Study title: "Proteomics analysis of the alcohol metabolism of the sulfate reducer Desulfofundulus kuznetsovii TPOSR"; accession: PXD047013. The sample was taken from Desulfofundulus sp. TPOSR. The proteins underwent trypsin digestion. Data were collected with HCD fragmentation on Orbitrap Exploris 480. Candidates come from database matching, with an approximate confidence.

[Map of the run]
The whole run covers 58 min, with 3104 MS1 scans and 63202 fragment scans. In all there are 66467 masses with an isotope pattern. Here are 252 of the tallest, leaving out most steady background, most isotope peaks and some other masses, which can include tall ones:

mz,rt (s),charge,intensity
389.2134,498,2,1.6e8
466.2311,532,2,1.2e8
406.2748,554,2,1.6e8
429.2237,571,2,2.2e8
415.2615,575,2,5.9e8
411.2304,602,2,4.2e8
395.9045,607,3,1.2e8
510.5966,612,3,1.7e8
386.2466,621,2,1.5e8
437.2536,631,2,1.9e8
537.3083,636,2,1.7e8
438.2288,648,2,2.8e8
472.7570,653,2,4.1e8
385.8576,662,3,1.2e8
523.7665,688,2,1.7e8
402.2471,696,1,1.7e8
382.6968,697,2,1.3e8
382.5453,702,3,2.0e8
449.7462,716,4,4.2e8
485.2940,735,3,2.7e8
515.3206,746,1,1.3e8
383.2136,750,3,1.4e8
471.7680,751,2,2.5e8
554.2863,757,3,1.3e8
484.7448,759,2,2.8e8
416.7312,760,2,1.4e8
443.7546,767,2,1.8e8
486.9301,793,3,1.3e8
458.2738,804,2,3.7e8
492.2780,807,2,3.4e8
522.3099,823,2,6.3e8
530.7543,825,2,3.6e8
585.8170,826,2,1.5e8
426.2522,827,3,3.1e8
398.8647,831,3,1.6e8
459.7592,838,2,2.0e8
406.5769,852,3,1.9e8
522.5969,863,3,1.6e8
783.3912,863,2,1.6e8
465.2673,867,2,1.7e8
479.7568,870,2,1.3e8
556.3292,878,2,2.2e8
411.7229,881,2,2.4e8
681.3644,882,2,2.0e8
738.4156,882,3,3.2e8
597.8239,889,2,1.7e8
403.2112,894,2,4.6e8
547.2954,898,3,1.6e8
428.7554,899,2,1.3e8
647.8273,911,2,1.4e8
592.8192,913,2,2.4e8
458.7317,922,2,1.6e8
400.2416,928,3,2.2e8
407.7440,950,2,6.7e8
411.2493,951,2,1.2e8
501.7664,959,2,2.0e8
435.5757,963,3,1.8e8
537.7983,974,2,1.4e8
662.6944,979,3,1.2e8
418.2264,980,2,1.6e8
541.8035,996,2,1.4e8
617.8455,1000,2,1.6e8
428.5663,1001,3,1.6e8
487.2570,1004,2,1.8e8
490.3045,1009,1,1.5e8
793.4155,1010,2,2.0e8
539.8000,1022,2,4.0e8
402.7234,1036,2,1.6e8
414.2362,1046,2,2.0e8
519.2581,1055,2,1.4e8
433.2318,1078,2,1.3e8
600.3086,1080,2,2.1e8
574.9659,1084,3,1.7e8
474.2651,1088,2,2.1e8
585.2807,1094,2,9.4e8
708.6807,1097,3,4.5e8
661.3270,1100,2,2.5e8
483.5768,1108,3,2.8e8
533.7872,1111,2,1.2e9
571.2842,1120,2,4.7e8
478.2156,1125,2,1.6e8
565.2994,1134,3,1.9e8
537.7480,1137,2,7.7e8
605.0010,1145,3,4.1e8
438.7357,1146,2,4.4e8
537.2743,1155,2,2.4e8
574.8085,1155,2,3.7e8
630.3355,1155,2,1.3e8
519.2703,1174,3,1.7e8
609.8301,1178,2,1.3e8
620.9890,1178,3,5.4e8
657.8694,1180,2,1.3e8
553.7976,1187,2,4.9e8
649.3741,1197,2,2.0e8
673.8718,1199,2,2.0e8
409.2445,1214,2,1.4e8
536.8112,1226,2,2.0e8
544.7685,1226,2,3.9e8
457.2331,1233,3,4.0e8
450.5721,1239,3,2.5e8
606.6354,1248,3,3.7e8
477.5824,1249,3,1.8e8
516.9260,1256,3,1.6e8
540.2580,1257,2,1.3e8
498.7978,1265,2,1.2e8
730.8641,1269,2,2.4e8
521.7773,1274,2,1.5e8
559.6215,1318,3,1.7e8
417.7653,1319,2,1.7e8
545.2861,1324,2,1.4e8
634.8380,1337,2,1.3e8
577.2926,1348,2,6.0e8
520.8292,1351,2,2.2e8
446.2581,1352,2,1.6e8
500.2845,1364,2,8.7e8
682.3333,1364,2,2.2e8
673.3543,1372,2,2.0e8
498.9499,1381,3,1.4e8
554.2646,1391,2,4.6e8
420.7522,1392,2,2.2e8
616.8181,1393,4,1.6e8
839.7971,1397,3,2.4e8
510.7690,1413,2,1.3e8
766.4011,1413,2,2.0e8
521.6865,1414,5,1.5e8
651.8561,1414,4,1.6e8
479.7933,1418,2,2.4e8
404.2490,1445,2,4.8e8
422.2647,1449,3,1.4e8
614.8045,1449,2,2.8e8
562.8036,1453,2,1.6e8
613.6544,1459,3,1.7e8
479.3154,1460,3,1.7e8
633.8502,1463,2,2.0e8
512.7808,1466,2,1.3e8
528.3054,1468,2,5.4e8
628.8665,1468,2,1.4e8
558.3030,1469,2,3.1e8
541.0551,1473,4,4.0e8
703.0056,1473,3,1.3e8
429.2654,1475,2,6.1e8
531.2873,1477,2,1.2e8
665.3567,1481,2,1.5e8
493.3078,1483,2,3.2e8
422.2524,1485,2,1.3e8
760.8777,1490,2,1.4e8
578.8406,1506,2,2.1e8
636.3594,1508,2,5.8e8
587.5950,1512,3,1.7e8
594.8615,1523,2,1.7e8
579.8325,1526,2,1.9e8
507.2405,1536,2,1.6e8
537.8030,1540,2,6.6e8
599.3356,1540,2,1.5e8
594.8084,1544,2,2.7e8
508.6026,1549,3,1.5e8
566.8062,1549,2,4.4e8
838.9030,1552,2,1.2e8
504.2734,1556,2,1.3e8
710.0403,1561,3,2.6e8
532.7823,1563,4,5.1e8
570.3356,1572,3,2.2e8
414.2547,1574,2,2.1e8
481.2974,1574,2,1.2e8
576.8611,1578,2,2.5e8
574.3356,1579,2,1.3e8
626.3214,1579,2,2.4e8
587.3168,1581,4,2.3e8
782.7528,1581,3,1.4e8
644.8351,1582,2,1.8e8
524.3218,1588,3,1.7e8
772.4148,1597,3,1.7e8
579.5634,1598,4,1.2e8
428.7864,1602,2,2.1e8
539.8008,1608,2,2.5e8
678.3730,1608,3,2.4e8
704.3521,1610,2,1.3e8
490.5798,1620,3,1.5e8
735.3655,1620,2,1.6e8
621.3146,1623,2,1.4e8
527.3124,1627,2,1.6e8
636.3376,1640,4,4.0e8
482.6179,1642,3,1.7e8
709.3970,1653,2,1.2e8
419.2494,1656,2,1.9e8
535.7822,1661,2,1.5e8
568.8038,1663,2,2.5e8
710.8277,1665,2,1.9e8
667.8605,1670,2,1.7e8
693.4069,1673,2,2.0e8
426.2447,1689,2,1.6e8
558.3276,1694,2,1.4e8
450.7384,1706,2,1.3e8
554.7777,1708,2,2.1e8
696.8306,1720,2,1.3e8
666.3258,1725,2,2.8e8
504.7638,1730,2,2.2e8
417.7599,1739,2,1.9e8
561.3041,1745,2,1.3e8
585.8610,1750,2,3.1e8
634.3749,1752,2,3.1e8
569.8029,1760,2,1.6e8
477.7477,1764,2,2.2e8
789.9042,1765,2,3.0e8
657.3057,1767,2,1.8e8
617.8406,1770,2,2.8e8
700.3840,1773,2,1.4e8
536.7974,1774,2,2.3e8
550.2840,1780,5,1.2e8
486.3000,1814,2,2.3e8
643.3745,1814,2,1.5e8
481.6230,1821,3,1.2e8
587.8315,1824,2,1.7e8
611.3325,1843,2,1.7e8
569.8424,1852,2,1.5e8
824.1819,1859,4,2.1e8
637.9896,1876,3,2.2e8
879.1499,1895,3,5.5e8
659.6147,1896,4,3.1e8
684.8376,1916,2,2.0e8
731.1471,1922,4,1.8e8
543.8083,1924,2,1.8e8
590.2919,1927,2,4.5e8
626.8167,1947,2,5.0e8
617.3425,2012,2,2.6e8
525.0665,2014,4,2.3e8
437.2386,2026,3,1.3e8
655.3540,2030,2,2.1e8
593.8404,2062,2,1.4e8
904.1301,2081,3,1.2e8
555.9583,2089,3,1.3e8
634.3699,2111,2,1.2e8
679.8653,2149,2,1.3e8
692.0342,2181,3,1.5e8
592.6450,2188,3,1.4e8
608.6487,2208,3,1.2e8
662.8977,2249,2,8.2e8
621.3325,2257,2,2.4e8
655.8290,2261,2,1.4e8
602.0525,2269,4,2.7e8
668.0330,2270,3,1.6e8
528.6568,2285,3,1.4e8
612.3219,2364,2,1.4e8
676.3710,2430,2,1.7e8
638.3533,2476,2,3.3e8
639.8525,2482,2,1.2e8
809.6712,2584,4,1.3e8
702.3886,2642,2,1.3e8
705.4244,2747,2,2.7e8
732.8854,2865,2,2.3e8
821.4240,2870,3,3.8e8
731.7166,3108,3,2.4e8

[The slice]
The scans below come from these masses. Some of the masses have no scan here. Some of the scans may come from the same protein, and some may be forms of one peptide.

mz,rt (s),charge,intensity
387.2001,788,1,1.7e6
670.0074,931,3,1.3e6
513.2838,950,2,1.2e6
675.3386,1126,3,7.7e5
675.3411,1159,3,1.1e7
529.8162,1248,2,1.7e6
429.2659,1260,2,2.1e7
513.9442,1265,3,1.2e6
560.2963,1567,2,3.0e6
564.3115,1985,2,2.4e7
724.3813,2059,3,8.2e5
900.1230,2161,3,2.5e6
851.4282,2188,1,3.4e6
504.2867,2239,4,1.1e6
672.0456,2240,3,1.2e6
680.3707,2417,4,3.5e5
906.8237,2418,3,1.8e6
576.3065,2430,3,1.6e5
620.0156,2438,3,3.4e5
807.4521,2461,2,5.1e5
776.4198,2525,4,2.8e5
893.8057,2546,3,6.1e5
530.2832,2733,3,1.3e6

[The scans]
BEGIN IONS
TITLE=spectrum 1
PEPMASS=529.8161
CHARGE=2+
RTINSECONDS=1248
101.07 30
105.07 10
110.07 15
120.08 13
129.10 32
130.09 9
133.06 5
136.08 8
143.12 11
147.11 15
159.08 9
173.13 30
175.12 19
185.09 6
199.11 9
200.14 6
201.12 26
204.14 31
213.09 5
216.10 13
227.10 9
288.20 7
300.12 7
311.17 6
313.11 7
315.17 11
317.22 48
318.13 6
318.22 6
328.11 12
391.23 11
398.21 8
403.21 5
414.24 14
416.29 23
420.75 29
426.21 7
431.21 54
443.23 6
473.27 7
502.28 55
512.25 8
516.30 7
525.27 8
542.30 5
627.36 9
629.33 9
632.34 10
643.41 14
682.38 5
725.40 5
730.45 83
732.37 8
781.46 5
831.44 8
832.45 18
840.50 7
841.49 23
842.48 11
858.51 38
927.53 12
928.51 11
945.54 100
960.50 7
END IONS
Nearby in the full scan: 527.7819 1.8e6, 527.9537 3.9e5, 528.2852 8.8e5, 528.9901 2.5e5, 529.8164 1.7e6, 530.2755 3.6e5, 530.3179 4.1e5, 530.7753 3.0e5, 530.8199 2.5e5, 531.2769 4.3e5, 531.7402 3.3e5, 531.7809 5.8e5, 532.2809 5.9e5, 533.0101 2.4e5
Identified fragments: [(147.11, "y1 +K"), (204.14, "y2 +G"), (317.22, "y3 +L"), (416.29, "y4 +V"), (643.41, "y6 +NL"), (730.45, "y7 +S"), (858.51, "y8 +Q"), (945.54, "y9 +S"), (201.12, "b2 +IS"), (129.10, "y1-H2O"), (130.09, "y1-NH3"), (840.50, "y8-H2O"), (841.49, "y8-NH3"), (420.75, "y8-H2O²⁺"), (927.53, "y9-H2O"), (928.51, "y9-NH3"), (311.17, "b3-H2O"), (398.21, "b4-H2O"), (512.25, "b5-H2O"), (173.13, "a2"), (216.10, "int. SQ"), (315.17, "int. SNL"), (414.24, "int. SNLV"), (443.23, "int. QSNL"), (101.07, "imm Q")]
Candidate: ISQSNLVLGK
How sure: near certain
Also possible: none close
From: 2-isopropylmalate synthase (leuA, A0A1M6E579, Desulfofundulus thermosubterraneus)

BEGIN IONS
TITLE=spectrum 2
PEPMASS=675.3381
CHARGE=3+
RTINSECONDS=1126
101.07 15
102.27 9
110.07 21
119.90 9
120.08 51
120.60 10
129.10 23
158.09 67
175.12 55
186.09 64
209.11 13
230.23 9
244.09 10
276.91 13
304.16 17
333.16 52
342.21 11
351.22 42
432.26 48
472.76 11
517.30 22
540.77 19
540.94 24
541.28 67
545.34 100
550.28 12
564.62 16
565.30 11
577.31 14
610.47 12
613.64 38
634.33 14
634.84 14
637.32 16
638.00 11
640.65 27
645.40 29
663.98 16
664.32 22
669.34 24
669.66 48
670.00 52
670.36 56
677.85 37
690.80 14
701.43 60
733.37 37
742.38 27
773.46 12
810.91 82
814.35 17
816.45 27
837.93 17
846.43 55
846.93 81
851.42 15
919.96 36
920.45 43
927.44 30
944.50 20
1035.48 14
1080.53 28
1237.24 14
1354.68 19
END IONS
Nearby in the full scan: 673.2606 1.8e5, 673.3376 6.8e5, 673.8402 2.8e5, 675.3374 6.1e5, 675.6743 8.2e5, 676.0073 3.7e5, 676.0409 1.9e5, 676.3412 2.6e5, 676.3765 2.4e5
Identified fragments: [(175.12, "y1 +R"), (304.16, "y2 +E"), (432.26, "y3 +K"), (545.34, "y4 +L"), (701.43, "y6 +GV"), (351.22, "y6²⁺"), (816.45, "y7 +D"), (944.50, "y8 +Q"), (472.76, "y8²⁺"), (677.85, "y12²⁺"), (742.38, "y13²⁺ +E"), (810.91, "y14²⁺ +H"), (846.43, "y15²⁺ +A"), (919.96, "y16²⁺ +F"), (613.64, "y16³⁺"), (637.32, "y17³⁺ +A"), (186.09, "b2 +NA"), (333.16, "b3 +F"), (814.35, "b8"), (927.44, "b9 +I"), (690.80, "b13²⁺"), (342.21, "y6-H2O²⁺"), (1080.53, "y9-NH3"), (540.77, "y9-NH3²⁺"), (733.37, "y13-H2O²⁺"), (837.93, "y15-NH3²⁺"), (158.09, "a2"), (669.34, "p-H2O³⁺"), (669.66, "p-NH3³⁺"), (209.11, "int. AH"), (101.07, "imm Q"), (110.07, "imm H"), (120.08, "imm F"), (846.93, "y15²⁺ 13C")]
Candidate: NAFAHESGIH(ox)QDGVLKER
How sure: very likely
Also possible: none close
From: 2-isopropylmalate synthase (leuA, A0A1M6E579, Desulfofundulus thermosubterraneus)

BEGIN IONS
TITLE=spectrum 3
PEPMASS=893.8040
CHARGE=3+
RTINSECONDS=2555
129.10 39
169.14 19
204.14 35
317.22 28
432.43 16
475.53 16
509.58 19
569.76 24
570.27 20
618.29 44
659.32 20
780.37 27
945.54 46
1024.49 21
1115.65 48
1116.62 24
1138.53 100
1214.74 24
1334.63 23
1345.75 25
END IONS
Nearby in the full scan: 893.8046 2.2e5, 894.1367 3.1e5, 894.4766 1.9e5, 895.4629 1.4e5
Compared with scan 1, the neutral mass is about 1620.77 Da heavier. Recurring here: scan 1's y2, y3 and y9.
Identified fragments: [(204.14, "y2 +GK"), (317.22, "y3 +L"), (945.54, "y9"), (1115.65, "y11 +GI"), (1345.75, "y13 +MV"), (1024.49, "b8"), (1138.53, "b9 +N"), (569.76, "b9²⁺"), (618.29, "b10²⁺ +P"), (1334.63, "b11 +V"), (129.10, "y1-H2O"), (659.32, "b11-NH3²⁺")]
Candidate: ERTTYEIMNPVMVGISQSNLVLGK
How sure: very likely
Also possible: none close
From: 2-isopropylmalate synthase (leuA, A0A1M6E579, Desulfofundulus thermosubterraneus)

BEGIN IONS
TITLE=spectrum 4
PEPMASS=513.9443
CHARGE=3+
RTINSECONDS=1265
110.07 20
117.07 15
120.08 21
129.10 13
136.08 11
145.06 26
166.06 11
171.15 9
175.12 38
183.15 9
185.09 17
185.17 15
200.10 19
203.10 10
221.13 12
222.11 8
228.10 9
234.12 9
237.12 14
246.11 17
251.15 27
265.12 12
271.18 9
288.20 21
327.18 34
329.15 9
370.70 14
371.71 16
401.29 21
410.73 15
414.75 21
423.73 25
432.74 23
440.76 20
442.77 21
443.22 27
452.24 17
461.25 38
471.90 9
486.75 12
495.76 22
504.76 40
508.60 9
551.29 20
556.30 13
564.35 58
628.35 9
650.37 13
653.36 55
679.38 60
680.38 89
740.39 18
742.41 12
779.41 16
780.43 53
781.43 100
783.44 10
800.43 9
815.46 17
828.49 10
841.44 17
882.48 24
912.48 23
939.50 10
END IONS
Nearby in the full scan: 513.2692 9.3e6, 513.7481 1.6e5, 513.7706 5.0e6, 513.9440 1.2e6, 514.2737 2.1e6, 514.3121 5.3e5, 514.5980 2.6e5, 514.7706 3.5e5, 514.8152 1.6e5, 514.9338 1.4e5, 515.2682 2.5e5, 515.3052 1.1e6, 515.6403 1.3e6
Identified fragments: none
Candidate: no peptide assigned

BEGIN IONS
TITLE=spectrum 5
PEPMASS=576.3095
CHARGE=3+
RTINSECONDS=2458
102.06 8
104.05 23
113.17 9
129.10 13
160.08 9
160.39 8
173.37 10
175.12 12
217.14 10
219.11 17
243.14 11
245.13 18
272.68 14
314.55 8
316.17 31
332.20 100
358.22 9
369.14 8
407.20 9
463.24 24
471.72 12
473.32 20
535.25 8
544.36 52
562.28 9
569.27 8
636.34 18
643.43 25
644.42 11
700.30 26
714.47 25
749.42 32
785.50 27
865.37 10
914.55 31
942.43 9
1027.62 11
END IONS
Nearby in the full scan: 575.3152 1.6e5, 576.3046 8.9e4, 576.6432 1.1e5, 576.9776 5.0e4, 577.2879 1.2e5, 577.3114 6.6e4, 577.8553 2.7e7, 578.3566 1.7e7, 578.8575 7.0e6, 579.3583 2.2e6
Identified fragments: [(175.12, "y1 +R"), (473.32, "y4 +AVK"), (544.36, "y5 +A"), (272.68, "y5²⁺"), (643.43, "y6 +V"), (714.47, "y7 +A"), (785.50, "y8 +A"), (914.55, "y9 +E"), (1027.62, "y10 +I"), (700.30, "b6"), (942.43, "b8 +IE"), (243.14, "int. IE"), (102.06, "imm E"), (104.05, "imm M")]
Candidate: MDPEQVIEAAVAAVKR
How sure: very likely
Also possible: none close
From: a variant or close relative of 2-isopropylmalate synthase (leuA, A0A1M6E579, Desulfofundulus thermosubterraneus)

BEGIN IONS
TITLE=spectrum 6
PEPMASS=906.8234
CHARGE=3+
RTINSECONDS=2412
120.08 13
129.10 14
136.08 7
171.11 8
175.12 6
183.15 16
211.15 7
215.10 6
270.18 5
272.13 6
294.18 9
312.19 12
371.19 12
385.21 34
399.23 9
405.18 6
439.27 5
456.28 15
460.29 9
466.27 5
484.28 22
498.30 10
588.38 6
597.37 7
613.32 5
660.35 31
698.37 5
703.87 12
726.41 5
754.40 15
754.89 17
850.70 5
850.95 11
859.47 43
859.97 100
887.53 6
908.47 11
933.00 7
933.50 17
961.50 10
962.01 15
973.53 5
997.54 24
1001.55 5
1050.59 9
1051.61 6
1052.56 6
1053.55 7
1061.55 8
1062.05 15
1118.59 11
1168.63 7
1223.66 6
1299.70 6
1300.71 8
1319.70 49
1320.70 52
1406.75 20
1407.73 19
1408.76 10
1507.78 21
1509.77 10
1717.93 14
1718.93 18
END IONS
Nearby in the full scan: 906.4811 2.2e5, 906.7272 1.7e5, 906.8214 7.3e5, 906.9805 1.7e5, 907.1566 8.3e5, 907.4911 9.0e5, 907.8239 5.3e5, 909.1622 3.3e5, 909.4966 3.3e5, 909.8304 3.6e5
Identified fragments: [(175.12, "y1 +R"), (460.29, "y4 +TIA"), (588.38, "y5 +K"), (887.53, "y8 +EAV"), (1050.59, "y9 +Y"), (1319.70, "y12 +PGD"), (660.35, "y12²⁺"), (1406.75, "y13 +S"), (703.87, "y13²⁺"), (1507.78, "y14 +T"), (754.40, "y14²⁺"), (1717.93, "y16 +PI"), (859.47, "y16²⁺"), (933.00, "y17²⁺ +F"), (961.50, "y18²⁺ +G"), (1061.55, "y20²⁺ +EA"), (171.11, "b2 +LG"), (270.18, "b3 +V"), (385.21, "b4 +D"), (484.28, "b5 +V"), (597.37, "b6 +I"), (726.41, "b7 +E"), (1001.55, "b10 +AGF"), (850.95, "y16-NH3²⁺"), (466.27, "b5-H2O"), (456.28, "a5"), (183.15, "int. PI-CO"), (211.15, "int. PI"), (215.10, "int. VD"), (272.13, "int. GVD"), (294.18, "int. PIT-H2O"), (312.19, "int. PIT"), (371.19, "int. GVDV"), (399.23, "int. PITS"), (405.18, "int. EAGF"), (120.08, "imm F"), (136.08, "imm Y"), (754.89, "y14²⁺ 13C"), (962.01, "y18²⁺ 13C"), (1062.05, "y20²⁺ 13C"), (1320.70, "y12 13C"), (1718.93, "y16 13C")]
Candidate: LGVDVIEAGFPITSPGDYEAVKTIAR
How sure: near certain
Also possible: none close
From: 2-isopropylmalate synthase (leuA, A0A1M6E579, Desulfofundulus thermosubterraneus)

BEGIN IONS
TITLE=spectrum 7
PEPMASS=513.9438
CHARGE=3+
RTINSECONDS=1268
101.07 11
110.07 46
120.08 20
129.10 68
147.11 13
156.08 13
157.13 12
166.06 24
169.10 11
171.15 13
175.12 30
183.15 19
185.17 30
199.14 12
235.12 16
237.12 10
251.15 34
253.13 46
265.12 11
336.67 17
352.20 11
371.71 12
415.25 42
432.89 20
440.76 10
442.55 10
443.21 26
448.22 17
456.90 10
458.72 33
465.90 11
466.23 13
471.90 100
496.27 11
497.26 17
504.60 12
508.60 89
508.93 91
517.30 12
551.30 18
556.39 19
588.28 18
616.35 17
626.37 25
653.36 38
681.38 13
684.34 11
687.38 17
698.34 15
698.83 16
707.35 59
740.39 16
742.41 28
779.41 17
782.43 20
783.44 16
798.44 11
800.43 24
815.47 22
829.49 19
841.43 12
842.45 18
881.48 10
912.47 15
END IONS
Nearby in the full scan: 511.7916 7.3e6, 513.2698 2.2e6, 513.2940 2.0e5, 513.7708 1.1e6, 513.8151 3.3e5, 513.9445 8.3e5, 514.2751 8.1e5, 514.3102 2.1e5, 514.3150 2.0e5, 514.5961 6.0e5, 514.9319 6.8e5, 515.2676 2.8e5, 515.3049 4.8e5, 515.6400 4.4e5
Identified fragments: none
Candidate: unknown

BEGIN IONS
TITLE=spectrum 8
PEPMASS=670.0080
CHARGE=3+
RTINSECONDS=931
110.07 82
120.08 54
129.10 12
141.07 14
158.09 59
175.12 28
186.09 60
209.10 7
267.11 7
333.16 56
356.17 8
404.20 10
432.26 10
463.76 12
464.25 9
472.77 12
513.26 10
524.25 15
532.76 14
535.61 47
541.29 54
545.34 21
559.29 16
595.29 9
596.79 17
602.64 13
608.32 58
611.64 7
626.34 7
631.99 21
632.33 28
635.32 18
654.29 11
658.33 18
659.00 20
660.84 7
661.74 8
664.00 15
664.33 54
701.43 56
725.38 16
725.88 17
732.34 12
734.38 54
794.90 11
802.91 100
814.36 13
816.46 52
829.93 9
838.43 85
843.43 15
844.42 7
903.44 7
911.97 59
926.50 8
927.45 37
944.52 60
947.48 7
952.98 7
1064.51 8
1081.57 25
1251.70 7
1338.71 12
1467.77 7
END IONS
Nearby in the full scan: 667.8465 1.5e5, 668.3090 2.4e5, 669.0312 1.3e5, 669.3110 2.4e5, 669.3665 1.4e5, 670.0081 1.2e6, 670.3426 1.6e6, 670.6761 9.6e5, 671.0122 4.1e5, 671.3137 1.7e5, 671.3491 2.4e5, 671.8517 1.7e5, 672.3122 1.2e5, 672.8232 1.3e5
Against scan 2, this peptide measures about 15.99 Da lighter. Shared peaks include scan 2's b9, y1, y3, y4, y6, y7, y8 and y8²⁺. Shifted by that mass, divided by the ion's charge: scan 2's y13²⁺ to 734.38, y14²⁺ to 802.91, y15²⁺ to 838.43, y16²⁺ to 911.97, y16³⁺ to 608.32.
Identified fragments: [(175.12, "y1 +R"), (432.26, "y3 +KE"), (545.34, "y4 +L"), (701.43, "y6 +GV"), (816.46, "y7 +D"), (944.52, "y8 +Q"), (472.77, "y8²⁺"), (1081.57, "y9 +H"), (541.29, "y9²⁺"), (1251.70, "y11 +GI"), (626.34, "y11²⁺"), (1338.71, "y12 +S"), (1467.77, "y13 +E"), (734.38, "y13²⁺"), (802.91, "y14²⁺ +H"), (838.43, "y15²⁺ +A"), (559.29, "y15³⁺"), (911.97, "y16²⁺ +F"), (608.32, "y16³⁺"), (947.48, "y17²⁺ +A"), (631.99, "y17³⁺"), (186.09, "b2 +NA"), (333.16, "b3 +F"), (404.20, "b4 +A"), (814.36, "b8"), (927.45, "b9 +I"), (1064.51, "b10 +H"), (532.76, "b10²⁺"), (596.79, "b11²⁺ +Q"), (654.29, "b12²⁺ +D"), (732.34, "b14²⁺ +GV"), (926.50, "y8-H2O"), (463.76, "y8-H2O²⁺"), (464.25, "y8-NH3²⁺"), (725.38, "y13-H2O²⁺"), (725.88, "y13-NH3²⁺"), (829.93, "y15-NH3²⁺"), (903.44, "y16-NH3²⁺"), (844.42, "b16-NH3²⁺"), (158.09, "a2"), (664.00, "p-H2O³⁺"), (664.33, "p-NH3³⁺"), (209.10, "int. AH"), (267.11, "int. HE"), (356.17, "int. FAH"), (110.07, "imm H"), (120.08, "imm F"), (632.33, "y17³⁺ 13C")]
Candidate: NAFAHESGIHQDGVLKER
How sure: near certain
Also possible: none close
From: 2-isopropylmalate synthase (leuA, A0A1M6E579, Desulfofundulus thermosubterraneus)

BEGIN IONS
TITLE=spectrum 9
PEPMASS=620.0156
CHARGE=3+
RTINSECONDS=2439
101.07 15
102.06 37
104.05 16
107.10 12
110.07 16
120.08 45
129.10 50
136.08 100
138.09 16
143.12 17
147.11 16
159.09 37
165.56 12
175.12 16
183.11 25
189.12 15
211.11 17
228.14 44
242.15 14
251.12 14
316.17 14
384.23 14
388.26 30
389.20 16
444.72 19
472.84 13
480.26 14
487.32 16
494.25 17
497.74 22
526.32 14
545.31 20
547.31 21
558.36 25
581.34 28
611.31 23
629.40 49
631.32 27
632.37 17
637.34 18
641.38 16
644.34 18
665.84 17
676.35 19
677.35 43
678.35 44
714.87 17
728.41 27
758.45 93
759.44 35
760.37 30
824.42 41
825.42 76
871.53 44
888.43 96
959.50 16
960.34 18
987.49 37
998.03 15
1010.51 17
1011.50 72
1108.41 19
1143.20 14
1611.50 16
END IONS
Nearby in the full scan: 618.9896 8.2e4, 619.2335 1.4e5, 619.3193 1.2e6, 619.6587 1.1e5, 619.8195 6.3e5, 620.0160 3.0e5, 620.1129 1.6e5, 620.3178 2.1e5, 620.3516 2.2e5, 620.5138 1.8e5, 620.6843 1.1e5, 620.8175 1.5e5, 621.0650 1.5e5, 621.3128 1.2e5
Identified fragments: [(147.11, "y1 +K"), (388.26, "y4 +AAV"), (487.32, "y5 +V"), (558.36, "y6 +A"), (629.40, "y7 +A"), (758.45, "y8 +E"), (871.53, "y9 +I"), (631.32, "b5"), (316.17, "b5²⁺"), (760.37, "b6 +E"), (888.43, "b7 +Q"), (444.72, "b7²⁺"), (987.49, "b8 +V"), (494.25, "b8²⁺"), (129.10, "y1-H2O"), (677.35, "b12-H2O²⁺"), (959.50, "a8"), (242.15, "int. AAV"), (389.20, "int. RMT"), (101.07, "imm Q"), (102.06, "imm E"), (104.05, "imm M")]
Candidate: LRMTEEQVIEAAVAAVK
How sure: very likely
Also possible: none close
From: 2-isopropylmalate synthase (leuA, A0A1M6E579, Desulfofundulus thermosubterraneus)

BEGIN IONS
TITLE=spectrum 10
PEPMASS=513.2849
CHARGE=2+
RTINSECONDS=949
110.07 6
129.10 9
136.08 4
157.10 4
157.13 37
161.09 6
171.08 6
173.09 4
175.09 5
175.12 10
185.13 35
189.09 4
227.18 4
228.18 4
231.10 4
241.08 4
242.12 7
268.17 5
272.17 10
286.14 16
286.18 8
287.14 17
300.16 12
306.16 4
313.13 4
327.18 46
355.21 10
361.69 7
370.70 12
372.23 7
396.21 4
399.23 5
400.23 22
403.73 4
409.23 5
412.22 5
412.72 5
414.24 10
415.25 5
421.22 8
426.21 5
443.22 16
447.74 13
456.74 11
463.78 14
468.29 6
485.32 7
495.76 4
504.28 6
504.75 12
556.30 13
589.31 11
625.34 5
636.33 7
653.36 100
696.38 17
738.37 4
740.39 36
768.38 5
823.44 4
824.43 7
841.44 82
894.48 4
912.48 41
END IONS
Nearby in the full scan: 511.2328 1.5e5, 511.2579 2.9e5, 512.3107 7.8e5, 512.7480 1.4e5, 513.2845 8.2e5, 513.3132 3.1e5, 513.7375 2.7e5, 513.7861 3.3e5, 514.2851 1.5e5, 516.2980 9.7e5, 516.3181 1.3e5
Identified fragments: [(175.12, "y1 +R"), (306.16, "y2 +M"), (443.22, "y3 +H"), (556.30, "y4 +I"), (653.36, "y5 +P"), (327.18, "y5²⁺"), (740.39, "y6 +S"), (370.70, "y6²⁺"), (841.44, "y7 +T"), (421.22, "y7²⁺"), (912.48, "y8 +A"), (456.74, "y8²⁺"), (185.13, "b2 +IA"), (286.18, "b3 +T"), (636.33, "y5-NH3"), (361.69, "y6-H2O²⁺"), (823.44, "y7-H2O"), (412.22, "y7-H2O²⁺"), (894.48, "y8-H2O"), (447.74, "y8-H2O²⁺"), (268.17, "b3-H2O"), (157.13, "a2"), (504.28, "p-H2O²⁺"), (161.09, "int. TS-CO"), (171.08, "int. TS-H2O"), (173.09, "int. AT"), (189.09, "int. TS"), (286.14, "int. TSP"), (399.23, "int. TSPI"), (110.07, "imm H"), (412.72, "y7-H2O²⁺ 13C")]
Candidate: IATSPIHMR
How sure: near certain
Also possible: none close
From: 2-isopropylmalate synthase (leuA, A0A1M6E579, Desulfofundulus thermosubterraneus)

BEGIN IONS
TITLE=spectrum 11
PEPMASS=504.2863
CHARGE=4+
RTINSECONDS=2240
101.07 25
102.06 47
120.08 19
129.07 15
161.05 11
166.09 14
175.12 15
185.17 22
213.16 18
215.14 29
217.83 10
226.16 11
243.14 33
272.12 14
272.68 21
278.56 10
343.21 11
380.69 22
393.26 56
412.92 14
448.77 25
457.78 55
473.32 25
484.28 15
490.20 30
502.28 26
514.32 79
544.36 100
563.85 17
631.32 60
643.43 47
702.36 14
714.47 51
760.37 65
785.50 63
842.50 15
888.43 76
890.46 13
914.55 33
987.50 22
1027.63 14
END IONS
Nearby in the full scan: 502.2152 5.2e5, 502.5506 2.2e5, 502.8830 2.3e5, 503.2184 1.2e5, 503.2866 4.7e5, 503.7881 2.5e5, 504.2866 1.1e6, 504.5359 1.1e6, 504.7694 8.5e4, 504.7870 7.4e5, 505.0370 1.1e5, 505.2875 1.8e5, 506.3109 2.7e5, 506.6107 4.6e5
Relative to scan 9, this peptide measures about 156.09 Da heavier. Recurring here: that scan's b5, b6, b7 and b8. Moved by the same mass: scan 9's y4 to 544.36 (y5 here), y5 to 643.43 (y6 here), y7 to 785.50 (y8 here), y8 to 914.55 (y9 here), y9 to 1027.63 (y10 here).
Identified fragments: [(175.12, "y1 +R"), (473.32, "y4 +AVK"), (544.36, "y5 +A"), (272.68, "y5²⁺"), (643.43, "y6 +V"), (714.47, "y7 +A"), (785.50, "y8 +A"), (393.26, "y8²⁺"), (914.55, "y9 +E"), (457.78, "y9²⁺"), (1027.63, "y10 +I"), (514.32, "y10²⁺"), (563.85, "y11²⁺ +V"), (502.28, "b4"), (631.32, "b5 +E"), (760.37, "b6 +E"), (380.69, "b6²⁺"), (888.43, "b7 +Q"), (987.50, "b8 +V"), (484.28, "b4-H2O"), (243.14, "b4-NH3²⁺"), (185.17, "int. VI-CO"), (213.16, "int. VI"), (272.12, "int. EAA"), (101.07, "imm Q"), (102.06, "imm E")]
Candidate: LRMTEEQVIEAAVAAVKR
How sure: near certain
Also possible: none close
From: 2-isopropylmalate synthase (leuA, A0A1M6E579, Desulfofundulus thermosubterraneus)

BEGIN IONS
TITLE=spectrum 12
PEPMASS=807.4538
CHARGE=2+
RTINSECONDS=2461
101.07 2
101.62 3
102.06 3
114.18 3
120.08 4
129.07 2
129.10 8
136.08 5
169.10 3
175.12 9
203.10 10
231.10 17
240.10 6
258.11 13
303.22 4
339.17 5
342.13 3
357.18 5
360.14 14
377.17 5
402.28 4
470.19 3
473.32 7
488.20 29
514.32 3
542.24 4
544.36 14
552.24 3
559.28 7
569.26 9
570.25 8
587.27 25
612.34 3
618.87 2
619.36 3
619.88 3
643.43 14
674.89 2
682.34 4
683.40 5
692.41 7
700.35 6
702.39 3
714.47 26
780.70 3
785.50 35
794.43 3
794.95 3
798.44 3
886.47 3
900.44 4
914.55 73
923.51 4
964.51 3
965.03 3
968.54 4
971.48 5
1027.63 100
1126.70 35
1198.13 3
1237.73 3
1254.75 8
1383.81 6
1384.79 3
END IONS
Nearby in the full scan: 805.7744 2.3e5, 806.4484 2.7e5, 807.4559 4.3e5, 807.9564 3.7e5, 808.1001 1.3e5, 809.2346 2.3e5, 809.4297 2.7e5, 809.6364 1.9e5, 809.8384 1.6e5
Compared with scan 11, this peptide measures about 400.22 Da lighter. Shared peaks include that scan's y4, y5, y6, y7, y8, y9, y10 and y10²⁺. Moved by the same mass: scan 11's b5 to 231.10 (b2 here), b6 to 360.14 (b3 here), b7 to 488.20 (b4 here), b8 to 587.27 (b5 here).
Identified fragments: [(175.12, "y1 +R"), (303.22, "y2 +K"), (402.28, "y3 +V"), (473.32, "y4 +A"), (544.36, "y5 +A"), (643.43, "y6 +V"), (714.47, "y7 +A"), (785.50, "y8 +A"), (914.55, "y9 +E"), (1027.63, "y10 +I"), (514.32, "y10²⁺"), (1126.70, "y11 +V"), (1254.75, "y12 +Q"), (1383.81, "y13 +E"), (692.41, "y13²⁺"), (231.10, "b2 +TE"), (360.14, "b3 +E"), (488.20, "b4 +Q"), (587.27, "b5 +V"), (700.35, "b6 +I"), (900.44, "b8 +EA"), (971.48, "b9 +A"), (1237.73, "y12-NH3"), (618.87, "y12-H2O²⁺"), (619.36, "y12-NH3²⁺"), (683.40, "y13-H2O²⁺"), (342.13, "b3-H2O"), (470.19, "b4-H2O"), (569.26, "b5-H2O"), (570.25, "b5-NH3"), (682.34, "b6-H2O"), (203.10, "a2"), (559.28, "a5"), (798.44, "p-H2O²⁺"), (240.10, "int. EQ-H2O"), (258.11, "int. EQ"), (339.17, "int. EQV-H2O"), (357.18, "int. EQV"), (101.07, "imm Q"), (102.06, "imm E")]
Candidate: TEEQVIEAAVAAVKR
How sure: near certain
Also possible: none close
From: 2-isopropylmalate synthase (leuA, A0A1M6E579, Desulfofundulus thermosubterraneus)

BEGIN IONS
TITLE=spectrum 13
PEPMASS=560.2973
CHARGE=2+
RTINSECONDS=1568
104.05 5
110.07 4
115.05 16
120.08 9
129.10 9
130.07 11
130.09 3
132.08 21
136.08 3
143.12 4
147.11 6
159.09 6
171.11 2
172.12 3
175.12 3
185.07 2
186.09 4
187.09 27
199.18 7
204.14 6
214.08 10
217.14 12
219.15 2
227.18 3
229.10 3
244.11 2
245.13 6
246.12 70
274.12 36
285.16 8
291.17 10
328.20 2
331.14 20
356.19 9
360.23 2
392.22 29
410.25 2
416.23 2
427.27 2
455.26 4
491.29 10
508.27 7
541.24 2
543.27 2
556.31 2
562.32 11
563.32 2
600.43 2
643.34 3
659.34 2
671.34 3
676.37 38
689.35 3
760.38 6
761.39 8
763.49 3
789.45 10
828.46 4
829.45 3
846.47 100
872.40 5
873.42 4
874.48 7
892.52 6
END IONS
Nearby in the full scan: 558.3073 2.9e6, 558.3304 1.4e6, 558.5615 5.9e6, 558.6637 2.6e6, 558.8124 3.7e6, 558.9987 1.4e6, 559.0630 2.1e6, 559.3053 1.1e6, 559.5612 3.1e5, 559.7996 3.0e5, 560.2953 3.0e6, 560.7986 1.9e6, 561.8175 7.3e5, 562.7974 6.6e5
Identified fragments: [(147.11, "y1 +K"), (204.14, "y2 +G"), (291.17, "y3 +S"), (392.22, "y4 +T"), (491.29, "y5 +V"), (562.32, "y6 +A"), (676.37, "y7 +N"), (789.45, "y8 +I"), (846.47, "y9 +G"), (274.12, "b2 +SW"), (331.14, "b3 +G"), (129.10, "y1-H2O"), (130.09, "y1-NH3"), (659.34, "y7-NH3"), (828.46, "y9-H2O"), (829.45, "y9-NH3"), (508.27, "y10-NH3²⁺"), (541.24, "b5-NH3"), (246.12, "a2"), (143.12, "int. GI-CO"), (171.11, "int. GI"), (186.09, "int. NA"), (244.11, "int. WG"), (285.16, "int. GIN"), (356.19, "int. GINA"), (159.09, "imm W")]
Candidate: SWGINAVTSGK
How sure: near certain
Also possible: none close
From: 2-isopropylmalate synthase (leuA, A0A1M6E579, Desulfofundulus thermosubterraneus)

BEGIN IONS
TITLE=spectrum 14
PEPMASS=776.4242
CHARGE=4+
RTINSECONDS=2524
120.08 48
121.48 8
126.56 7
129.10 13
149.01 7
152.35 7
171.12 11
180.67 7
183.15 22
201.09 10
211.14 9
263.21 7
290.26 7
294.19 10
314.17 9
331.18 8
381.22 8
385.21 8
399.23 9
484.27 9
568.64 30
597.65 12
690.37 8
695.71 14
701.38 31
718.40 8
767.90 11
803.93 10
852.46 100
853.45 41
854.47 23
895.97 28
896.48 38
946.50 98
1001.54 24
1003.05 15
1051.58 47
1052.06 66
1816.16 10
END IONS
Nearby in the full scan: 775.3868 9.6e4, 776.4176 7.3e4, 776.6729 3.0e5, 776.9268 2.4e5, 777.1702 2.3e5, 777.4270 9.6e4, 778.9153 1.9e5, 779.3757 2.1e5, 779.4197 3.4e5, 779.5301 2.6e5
Compared with scan 6, the neutral mass is about 384.22 Da heavier. Recurring here: that scan's b2, b4, b5 and b10. Moved by the same mass, divided by the ion's charge: scan 6's y12²⁺ to 852.46 (y15²⁺ here), y13²⁺ to 895.97 (y16²⁺ here), y14²⁺ to 946.50 (y17²⁺ here), y16²⁺ to 1051.58 (y19²⁺ here).
Identified fragments: [(803.93, "y14²⁺"), (852.46, "y15²⁺ +P"), (568.64, "y15³⁺"), (895.97, "y16²⁺ +S"), (597.65, "y16³⁺"), (946.50, "y17²⁺ +T"), (1003.05, "y18²⁺ +I"), (1051.58, "y19²⁺ +P"), (701.38, "y19³⁺"), (171.12, "b2 +LG"), (385.21, "b4 +VD"), (484.27, "b5 +V"), (854.47, "b9"), (1001.54, "b10 +F"), (183.15, "int. PI-CO"), (201.09, "int. EA"), (211.14, "int. PI"), (314.17, "int. VDV"), (399.23, "int. PITS"), (120.08, "imm F"), (896.48, "y16²⁺ 13C")]
Candidate: LGVDVIEAGFPITSPGDYEAVKTIAREVR
How sure: very likely
Also possible: none close
From: 2-isopropylmalate synthase (leuA, A0A1M6E579, Desulfofundulus thermosubterraneus)

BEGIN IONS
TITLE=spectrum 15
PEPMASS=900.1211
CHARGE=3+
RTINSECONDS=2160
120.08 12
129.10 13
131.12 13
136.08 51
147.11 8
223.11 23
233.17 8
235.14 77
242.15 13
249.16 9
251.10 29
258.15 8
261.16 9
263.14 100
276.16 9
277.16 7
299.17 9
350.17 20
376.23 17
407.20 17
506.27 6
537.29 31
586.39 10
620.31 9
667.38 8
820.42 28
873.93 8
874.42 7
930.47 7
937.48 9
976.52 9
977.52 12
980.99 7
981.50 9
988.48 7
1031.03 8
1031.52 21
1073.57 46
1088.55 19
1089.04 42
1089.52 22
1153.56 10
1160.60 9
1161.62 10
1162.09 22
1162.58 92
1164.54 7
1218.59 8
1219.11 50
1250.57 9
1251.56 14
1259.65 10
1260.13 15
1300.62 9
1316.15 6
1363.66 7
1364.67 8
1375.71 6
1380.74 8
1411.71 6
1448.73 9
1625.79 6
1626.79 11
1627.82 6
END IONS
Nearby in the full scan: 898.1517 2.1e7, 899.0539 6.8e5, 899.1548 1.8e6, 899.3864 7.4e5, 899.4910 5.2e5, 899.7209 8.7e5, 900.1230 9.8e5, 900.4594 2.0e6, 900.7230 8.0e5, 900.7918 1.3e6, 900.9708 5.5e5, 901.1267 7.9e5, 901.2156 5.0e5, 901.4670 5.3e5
Identified fragments: [(147.11, "y1 +K"), (276.16, "y2 +E"), (407.20, "y3 +M"), (506.27, "y4 +V"), (620.31, "y5 +N"), (820.42, "y7 +SL"), (976.52, "y9 +GV"), (1073.57, "y10 +P"), (537.29, "y10²⁺"), (1160.60, "y11 +S"), (1031.03, "y19²⁺"), (263.14, "b2 +VY"), (376.23, "b3 +I"), (1625.79, "b14"), (129.10, "y1-H2O"), (258.15, "y2-H2O"), (1153.56, "y21-NH3²⁺"), (1031.52, "b19-NH3²⁺"), (235.14, "a2"), (233.17, "int. IF-CO"), (249.16, "int. YI-CO"), (261.16, "int. IF"), (277.16, "int. YI"), (120.08, "imm F"), (136.08, "imm Y"), (1626.79, "b14 13C")]
Candidate: VYIFDTTLRDGEQSPGVSLNVMEK
How sure: near certain
Also possible: none close
From: 2-isopropylmalate synthase (leuA, A0A1M6E579, Desulfofundulus thermosubterraneus)

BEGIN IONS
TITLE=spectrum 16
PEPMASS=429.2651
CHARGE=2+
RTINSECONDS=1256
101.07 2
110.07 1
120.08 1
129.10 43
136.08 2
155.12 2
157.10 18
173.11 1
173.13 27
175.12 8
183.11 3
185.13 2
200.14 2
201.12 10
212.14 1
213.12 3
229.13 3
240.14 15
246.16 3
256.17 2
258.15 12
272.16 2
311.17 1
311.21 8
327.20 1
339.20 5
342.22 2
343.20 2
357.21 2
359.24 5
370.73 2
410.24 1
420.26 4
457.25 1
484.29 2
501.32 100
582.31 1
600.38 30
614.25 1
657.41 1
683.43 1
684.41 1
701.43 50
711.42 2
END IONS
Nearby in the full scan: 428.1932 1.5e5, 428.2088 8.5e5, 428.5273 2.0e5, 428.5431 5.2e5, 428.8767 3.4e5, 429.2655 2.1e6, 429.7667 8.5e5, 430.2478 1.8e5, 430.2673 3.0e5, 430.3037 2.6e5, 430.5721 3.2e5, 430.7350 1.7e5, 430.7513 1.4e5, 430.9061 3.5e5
Identified fragments: [(175.12, "y1 +R"), (246.16, "y2 +A"), (359.24, "y3 +L"), (501.32, "y5 +AA"), (600.38, "y6 +V"), (701.43, "y7 +T"), (157.10, "b2 +GV"), (258.15, "b3 +T"), (357.21, "b4 +V"), (229.13, "y2-NH3"), (342.22, "y3-NH3"), (484.29, "y5-NH3"), (683.43, "y7-H2O"), (684.41, "y7-NH3"), (240.14, "b3-H2O"), (339.20, "b4-H2O"), (410.24, "b5-H2O"), (129.10, "a2"), (420.26, "p-H2O²⁺"), (173.13, "int. VT-CO"), (183.11, "int. VT-H2O"), (185.13, "int. AL"), (201.12, "int. VT"), (256.17, "int. AAL"), (272.16, "int. TVA"), (327.20, "int. AALA"), (343.20, "int. TVAA")]
Candidate: GVTVAALAR
How sure: near certain
Also possible: none close
From: 2-isopropylmalate synthase (leuA, A0A1M6E579, Desulfofundulus thermosubterraneus)

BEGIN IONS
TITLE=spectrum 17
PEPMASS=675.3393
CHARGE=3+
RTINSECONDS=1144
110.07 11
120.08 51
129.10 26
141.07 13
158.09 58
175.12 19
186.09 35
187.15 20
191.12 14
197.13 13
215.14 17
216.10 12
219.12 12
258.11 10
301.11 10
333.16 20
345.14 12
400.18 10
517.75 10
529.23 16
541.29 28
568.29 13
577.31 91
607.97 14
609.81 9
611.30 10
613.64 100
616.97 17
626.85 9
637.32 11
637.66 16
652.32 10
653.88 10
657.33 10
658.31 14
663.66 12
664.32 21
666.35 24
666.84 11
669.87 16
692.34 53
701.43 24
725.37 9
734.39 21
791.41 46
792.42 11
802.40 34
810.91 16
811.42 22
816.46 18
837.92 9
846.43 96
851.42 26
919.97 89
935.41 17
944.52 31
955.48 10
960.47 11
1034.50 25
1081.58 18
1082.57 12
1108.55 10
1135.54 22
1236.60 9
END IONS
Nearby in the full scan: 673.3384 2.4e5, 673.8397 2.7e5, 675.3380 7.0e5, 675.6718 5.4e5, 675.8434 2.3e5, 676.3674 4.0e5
Same precursor as scan 2 and at about the same time. A modification may sit on another residue here, which would move the fragments between the two sites. Shared peaks include scan 2's y1, y6, y7, y14²⁺, y15²⁺, y16²⁺, y16³⁺ and y17³⁺.
Identified fragments: [(175.12, "y1 +R"), (701.43, "y6"), (816.46, "y7 +D"), (944.52, "y8 +Q"), (1081.58, "y9 +H"), (541.29, "y9²⁺"), (669.87, "y12²⁺ +SGI"), (734.39, "y13²⁺ +E"), (810.91, "y14²⁺ +H(ox)"), (846.43, "y15²⁺ +A"), (919.97, "y16²⁺ +F"), (613.64, "y16³⁺"), (955.48, "y17²⁺ +A"), (637.32, "y17³⁺"), (186.09, "b2 +NA"), (333.16, "b3 +F"), (802.40, "y14-NH3²⁺"), (837.92, "y15-NH3²⁺"), (158.09, "a2"), (191.12, "int. AF-CO"), (219.12, "int. AF"), (301.11, "int. QDG"), (400.18, "int. QDGV"), (110.07, "imm H"), (120.08, "imm F"), (637.66, "y17³⁺ 13C"), (811.42, "y14²⁺ 13C")]
Candidate: NAFAH(ox)ESGIHQDGVLKER
How sure: very likely
Also possible: none close
From: 2-isopropylmalate synthase (leuA, A0A1M6E579, Desulfofundulus thermosubterraneus)

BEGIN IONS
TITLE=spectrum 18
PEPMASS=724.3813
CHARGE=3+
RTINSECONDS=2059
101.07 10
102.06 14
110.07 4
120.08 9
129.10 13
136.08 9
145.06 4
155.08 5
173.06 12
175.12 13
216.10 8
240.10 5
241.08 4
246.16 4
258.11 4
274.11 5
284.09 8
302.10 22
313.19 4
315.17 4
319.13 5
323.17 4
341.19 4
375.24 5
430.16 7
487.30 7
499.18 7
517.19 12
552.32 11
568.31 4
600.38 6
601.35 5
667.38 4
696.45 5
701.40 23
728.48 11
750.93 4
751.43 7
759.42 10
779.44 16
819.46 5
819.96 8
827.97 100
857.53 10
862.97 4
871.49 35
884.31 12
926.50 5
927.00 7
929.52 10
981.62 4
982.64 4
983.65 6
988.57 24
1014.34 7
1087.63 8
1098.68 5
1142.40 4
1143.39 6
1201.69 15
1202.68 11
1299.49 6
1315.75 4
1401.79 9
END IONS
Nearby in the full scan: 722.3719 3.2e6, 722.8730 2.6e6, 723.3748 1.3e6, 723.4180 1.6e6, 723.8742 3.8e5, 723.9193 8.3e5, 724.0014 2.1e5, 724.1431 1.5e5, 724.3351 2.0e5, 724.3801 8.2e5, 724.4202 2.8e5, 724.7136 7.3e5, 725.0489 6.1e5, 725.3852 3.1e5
Identified fragments: [(175.12, "y1 +R"), (246.16, "y2 +A"), (487.30, "y4 +QI"), (600.38, "y5 +L"), (728.48, "y6 +K"), (857.53, "y7 +E"), (988.57, "y8 +M"), (1087.63, "y9 +V"), (1201.69, "y10 +N"), (601.35, "y10²⁺"), (1401.79, "y12 +SL"), (701.40, "y12²⁺"), (750.93, "y13²⁺ +V"), (779.44, "y14²⁺ +G"), (827.97, "y15²⁺ +P"), (871.49, "y16²⁺ +S"), (173.06, "b2 +DG"), (302.10, "b3 +E"), (430.16, "b4 +Q"), (517.19, "b5 +S"), (819.46, "y15-NH3²⁺"), (862.97, "y16-NH3²⁺"), (926.50, "y17-H2O²⁺"), (927.00, "y17-NH3²⁺"), (284.09, "b3-H2O"), (499.18, "b5-H2O"), (145.06, "a2"), (274.11, "a3"), (155.08, "int. PG"), (216.10, "int. QS"), (313.19, "int. QIA"), (315.17, "int. SLN"), (341.19, "int. SPGV"), (568.31, "int. PGVSLN"), (101.07, "imm Q"), (102.06, "imm E"), (751.43, "y13²⁺ 13C"), (819.96, "y15-NH3²⁺ 13C")]
Candidate: DGEQSPGVSLNVMEKLQIAR
How sure: near certain
Also possible: none close
From: 2-isopropylmalate synthase (leuA, A0A1M6E579, Desulfofundulus thermosubterraneus)

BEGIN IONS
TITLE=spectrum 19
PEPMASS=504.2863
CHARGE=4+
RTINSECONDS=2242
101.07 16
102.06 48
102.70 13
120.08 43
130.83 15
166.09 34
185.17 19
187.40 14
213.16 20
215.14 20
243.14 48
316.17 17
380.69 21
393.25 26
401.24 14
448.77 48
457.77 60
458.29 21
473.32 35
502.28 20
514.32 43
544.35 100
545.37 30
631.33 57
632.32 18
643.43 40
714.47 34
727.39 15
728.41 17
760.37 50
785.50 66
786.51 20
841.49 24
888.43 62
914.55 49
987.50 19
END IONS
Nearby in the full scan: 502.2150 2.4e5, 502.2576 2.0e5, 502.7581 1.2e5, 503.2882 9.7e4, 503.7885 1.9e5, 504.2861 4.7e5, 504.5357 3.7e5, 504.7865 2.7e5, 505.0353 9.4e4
Same precursor as scan 11 and at about the same time. The peaks in common include scan 11's y5, y6, y7, y8, y8²⁺, y9, y9²⁺ and y10²⁺.
Identified fragments: [(473.32, "y4"), (544.35, "y5 +A"), (643.43, "y6 +V"), (714.47, "y7 +A"), (785.50, "y8 +A"), (393.25, "y8²⁺"), (914.55, "y9 +E"), (457.77, "y9²⁺"), (514.32, "y10²⁺ +I"), (401.24, "b3 +LRM"), (502.28, "b4 +T"), (631.33, "b5 +E"), (316.17, "b5²⁺"), (760.37, "b6 +E"), (380.69, "b6²⁺"), (888.43, "b7 +Q"), (987.50, "b8 +V"), (448.77, "y9-H2O²⁺"), (243.14, "b4-NH3²⁺"), (185.17, "int. VI-CO"), (213.16, "int. VI"), (101.07, "imm Q"), (102.06, "imm E")]
Candidate: LRMTEEQVIEAAVAAVKR
How sure: near certain
Also possible: none close
From: 2-isopropylmalate synthase (leuA, A0A1M6E579, Desulfofundulus thermosubterraneus)

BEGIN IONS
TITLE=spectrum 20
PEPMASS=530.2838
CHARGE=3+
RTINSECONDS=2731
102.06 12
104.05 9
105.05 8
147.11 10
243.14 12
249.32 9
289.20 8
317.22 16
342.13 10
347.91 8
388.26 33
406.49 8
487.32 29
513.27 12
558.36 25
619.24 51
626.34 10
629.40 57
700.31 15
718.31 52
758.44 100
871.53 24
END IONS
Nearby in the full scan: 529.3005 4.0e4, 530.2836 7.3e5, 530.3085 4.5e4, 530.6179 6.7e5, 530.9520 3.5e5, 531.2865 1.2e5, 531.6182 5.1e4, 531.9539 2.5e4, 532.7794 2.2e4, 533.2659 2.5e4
Relative to scan 9, the neutral mass is about 269.20 Da lighter. The peaks in common include scan 9's y1, y4, y5, y6, y7, y8 and y9. Shifted by that mass: scan 9's b7 to 619.24 (b5 here), b8 to 718.31 (b6 here).
Identified fragments: [(147.11, "y1 +K"), (317.22, "y3 +AV"), (388.26, "y4 +A"), (487.32, "y5 +V"), (558.36, "y6 +A"), (629.40, "y7 +A"), (758.44, "y8 +E"), (871.53, "y9 +I"), (619.24, "b5"), (718.31, "b6 +V"), (700.31, "b6-H2O"), (243.14, "int. IE"), (102.06, "imm E"), (104.05, "imm M")]
Candidate: MTEEQVIEAAVAAVK
How sure: near certain
Also possible: none close
From: 2-isopropylmalate synthase (leuA, A0A1M6E579, Desulfofundulus thermosubterraneus)

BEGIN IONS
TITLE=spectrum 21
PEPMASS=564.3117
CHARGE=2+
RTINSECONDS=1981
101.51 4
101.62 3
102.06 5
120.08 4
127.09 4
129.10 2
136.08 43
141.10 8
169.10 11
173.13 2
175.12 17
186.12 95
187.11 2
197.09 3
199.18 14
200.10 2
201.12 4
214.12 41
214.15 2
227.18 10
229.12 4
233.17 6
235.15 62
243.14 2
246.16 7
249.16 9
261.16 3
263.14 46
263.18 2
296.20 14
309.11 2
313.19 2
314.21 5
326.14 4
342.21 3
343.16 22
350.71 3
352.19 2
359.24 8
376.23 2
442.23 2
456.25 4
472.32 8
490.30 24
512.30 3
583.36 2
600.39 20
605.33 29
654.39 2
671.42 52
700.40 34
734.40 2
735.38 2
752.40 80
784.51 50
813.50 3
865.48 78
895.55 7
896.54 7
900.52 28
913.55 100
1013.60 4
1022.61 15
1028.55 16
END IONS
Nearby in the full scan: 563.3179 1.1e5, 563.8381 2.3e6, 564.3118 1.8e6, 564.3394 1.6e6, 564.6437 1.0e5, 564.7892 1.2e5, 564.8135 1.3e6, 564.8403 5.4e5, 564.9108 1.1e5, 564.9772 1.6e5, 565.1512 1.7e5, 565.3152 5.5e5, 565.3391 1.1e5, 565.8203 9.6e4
Identified fragments: [(175.12, "y1 +R"), (490.30, "y4 +TTL"), (605.33, "y5 +D"), (752.40, "y6 +F"), (865.48, "y7 +I"), (1028.55, "y8 +Y"), (263.14, "b2 +VY"), (376.23, "b3 +I"), (235.15, "a2"), (120.08, "imm F"), (136.08, "imm Y")]
Candidate: VYIFDTTLR
How sure: near certain
Also possible: none close
From: 2-isopropylmalate synthase (leuA, A0A1M6E579, Desulfofundulus thermosubterraneus)
Probably co-isolated: NVELAQILAR/2 at m/z 563.84, with b2 214.12, y2 246.16, b3 343.16, y3 359.24, b4 456.25, y4 472.32, y5 600.39, y6 671.42, y7 784.51, y8 913.55

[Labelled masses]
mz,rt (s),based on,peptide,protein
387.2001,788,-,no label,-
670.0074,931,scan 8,NAFAHESGIHQDGVLKER,leuA
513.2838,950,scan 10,IATSPIHMR,leuA
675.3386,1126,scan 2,NAFAHESGIH(ox)QDGVLKER,leuA
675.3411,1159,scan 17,NAFAH(ox)ESGIHQDGVLKER,leuA
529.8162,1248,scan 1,ISQSNLVLGK,leuA
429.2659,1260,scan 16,GVTVAALAR,leuA
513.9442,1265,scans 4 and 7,no label,-
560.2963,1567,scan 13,SWGINAVTSGK,leuA
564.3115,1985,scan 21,VYIFDTTLR,leuA
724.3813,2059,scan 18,DGEQSPGVSLNVMEKLQIAR,leuA
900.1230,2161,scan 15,VYIFDTTLRDGEQSPGVSLNVMEK,leuA
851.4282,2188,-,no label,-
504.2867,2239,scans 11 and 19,LRMTEEQVIEAAVAAVKR,leuA
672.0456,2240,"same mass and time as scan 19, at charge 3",LRMTEEQVIEAAVAAVKR,leuA
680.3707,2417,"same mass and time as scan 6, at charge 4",LGVDVIEAGFPITSPGDYEAVKTIAR,leuA
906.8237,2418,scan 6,LGVDVIEAGFPITSPGDYEAVKTIAR,leuA
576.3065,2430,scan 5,MDPEQVIEAAVAAVKR,a variant or close relative of leuA
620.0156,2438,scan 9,LRMTEEQVIEAAVAAVK,leuA
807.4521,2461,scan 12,TEEQVIEAAVAAVKR,leuA
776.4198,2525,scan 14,LGVDVIEAGFPITSPGDYEAVKTIAREVR,leuA
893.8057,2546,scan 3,ERTTYEIMNPVMVGISQSNLVLGK,leuA
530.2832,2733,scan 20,MTEEQVIEAAVAAVK,leuA

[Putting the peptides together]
- Scans 1, 2, 3, 5, 6, 8, 9, 10, 11, 12, 13, 14, 15, 16, 17, 18, 19, 20 and 21: 16 peptides of 2-isopropylmalate synthase (leuA, A0A1M6E579, Desulfofundulus thermosubterraneus) or of its close relatives.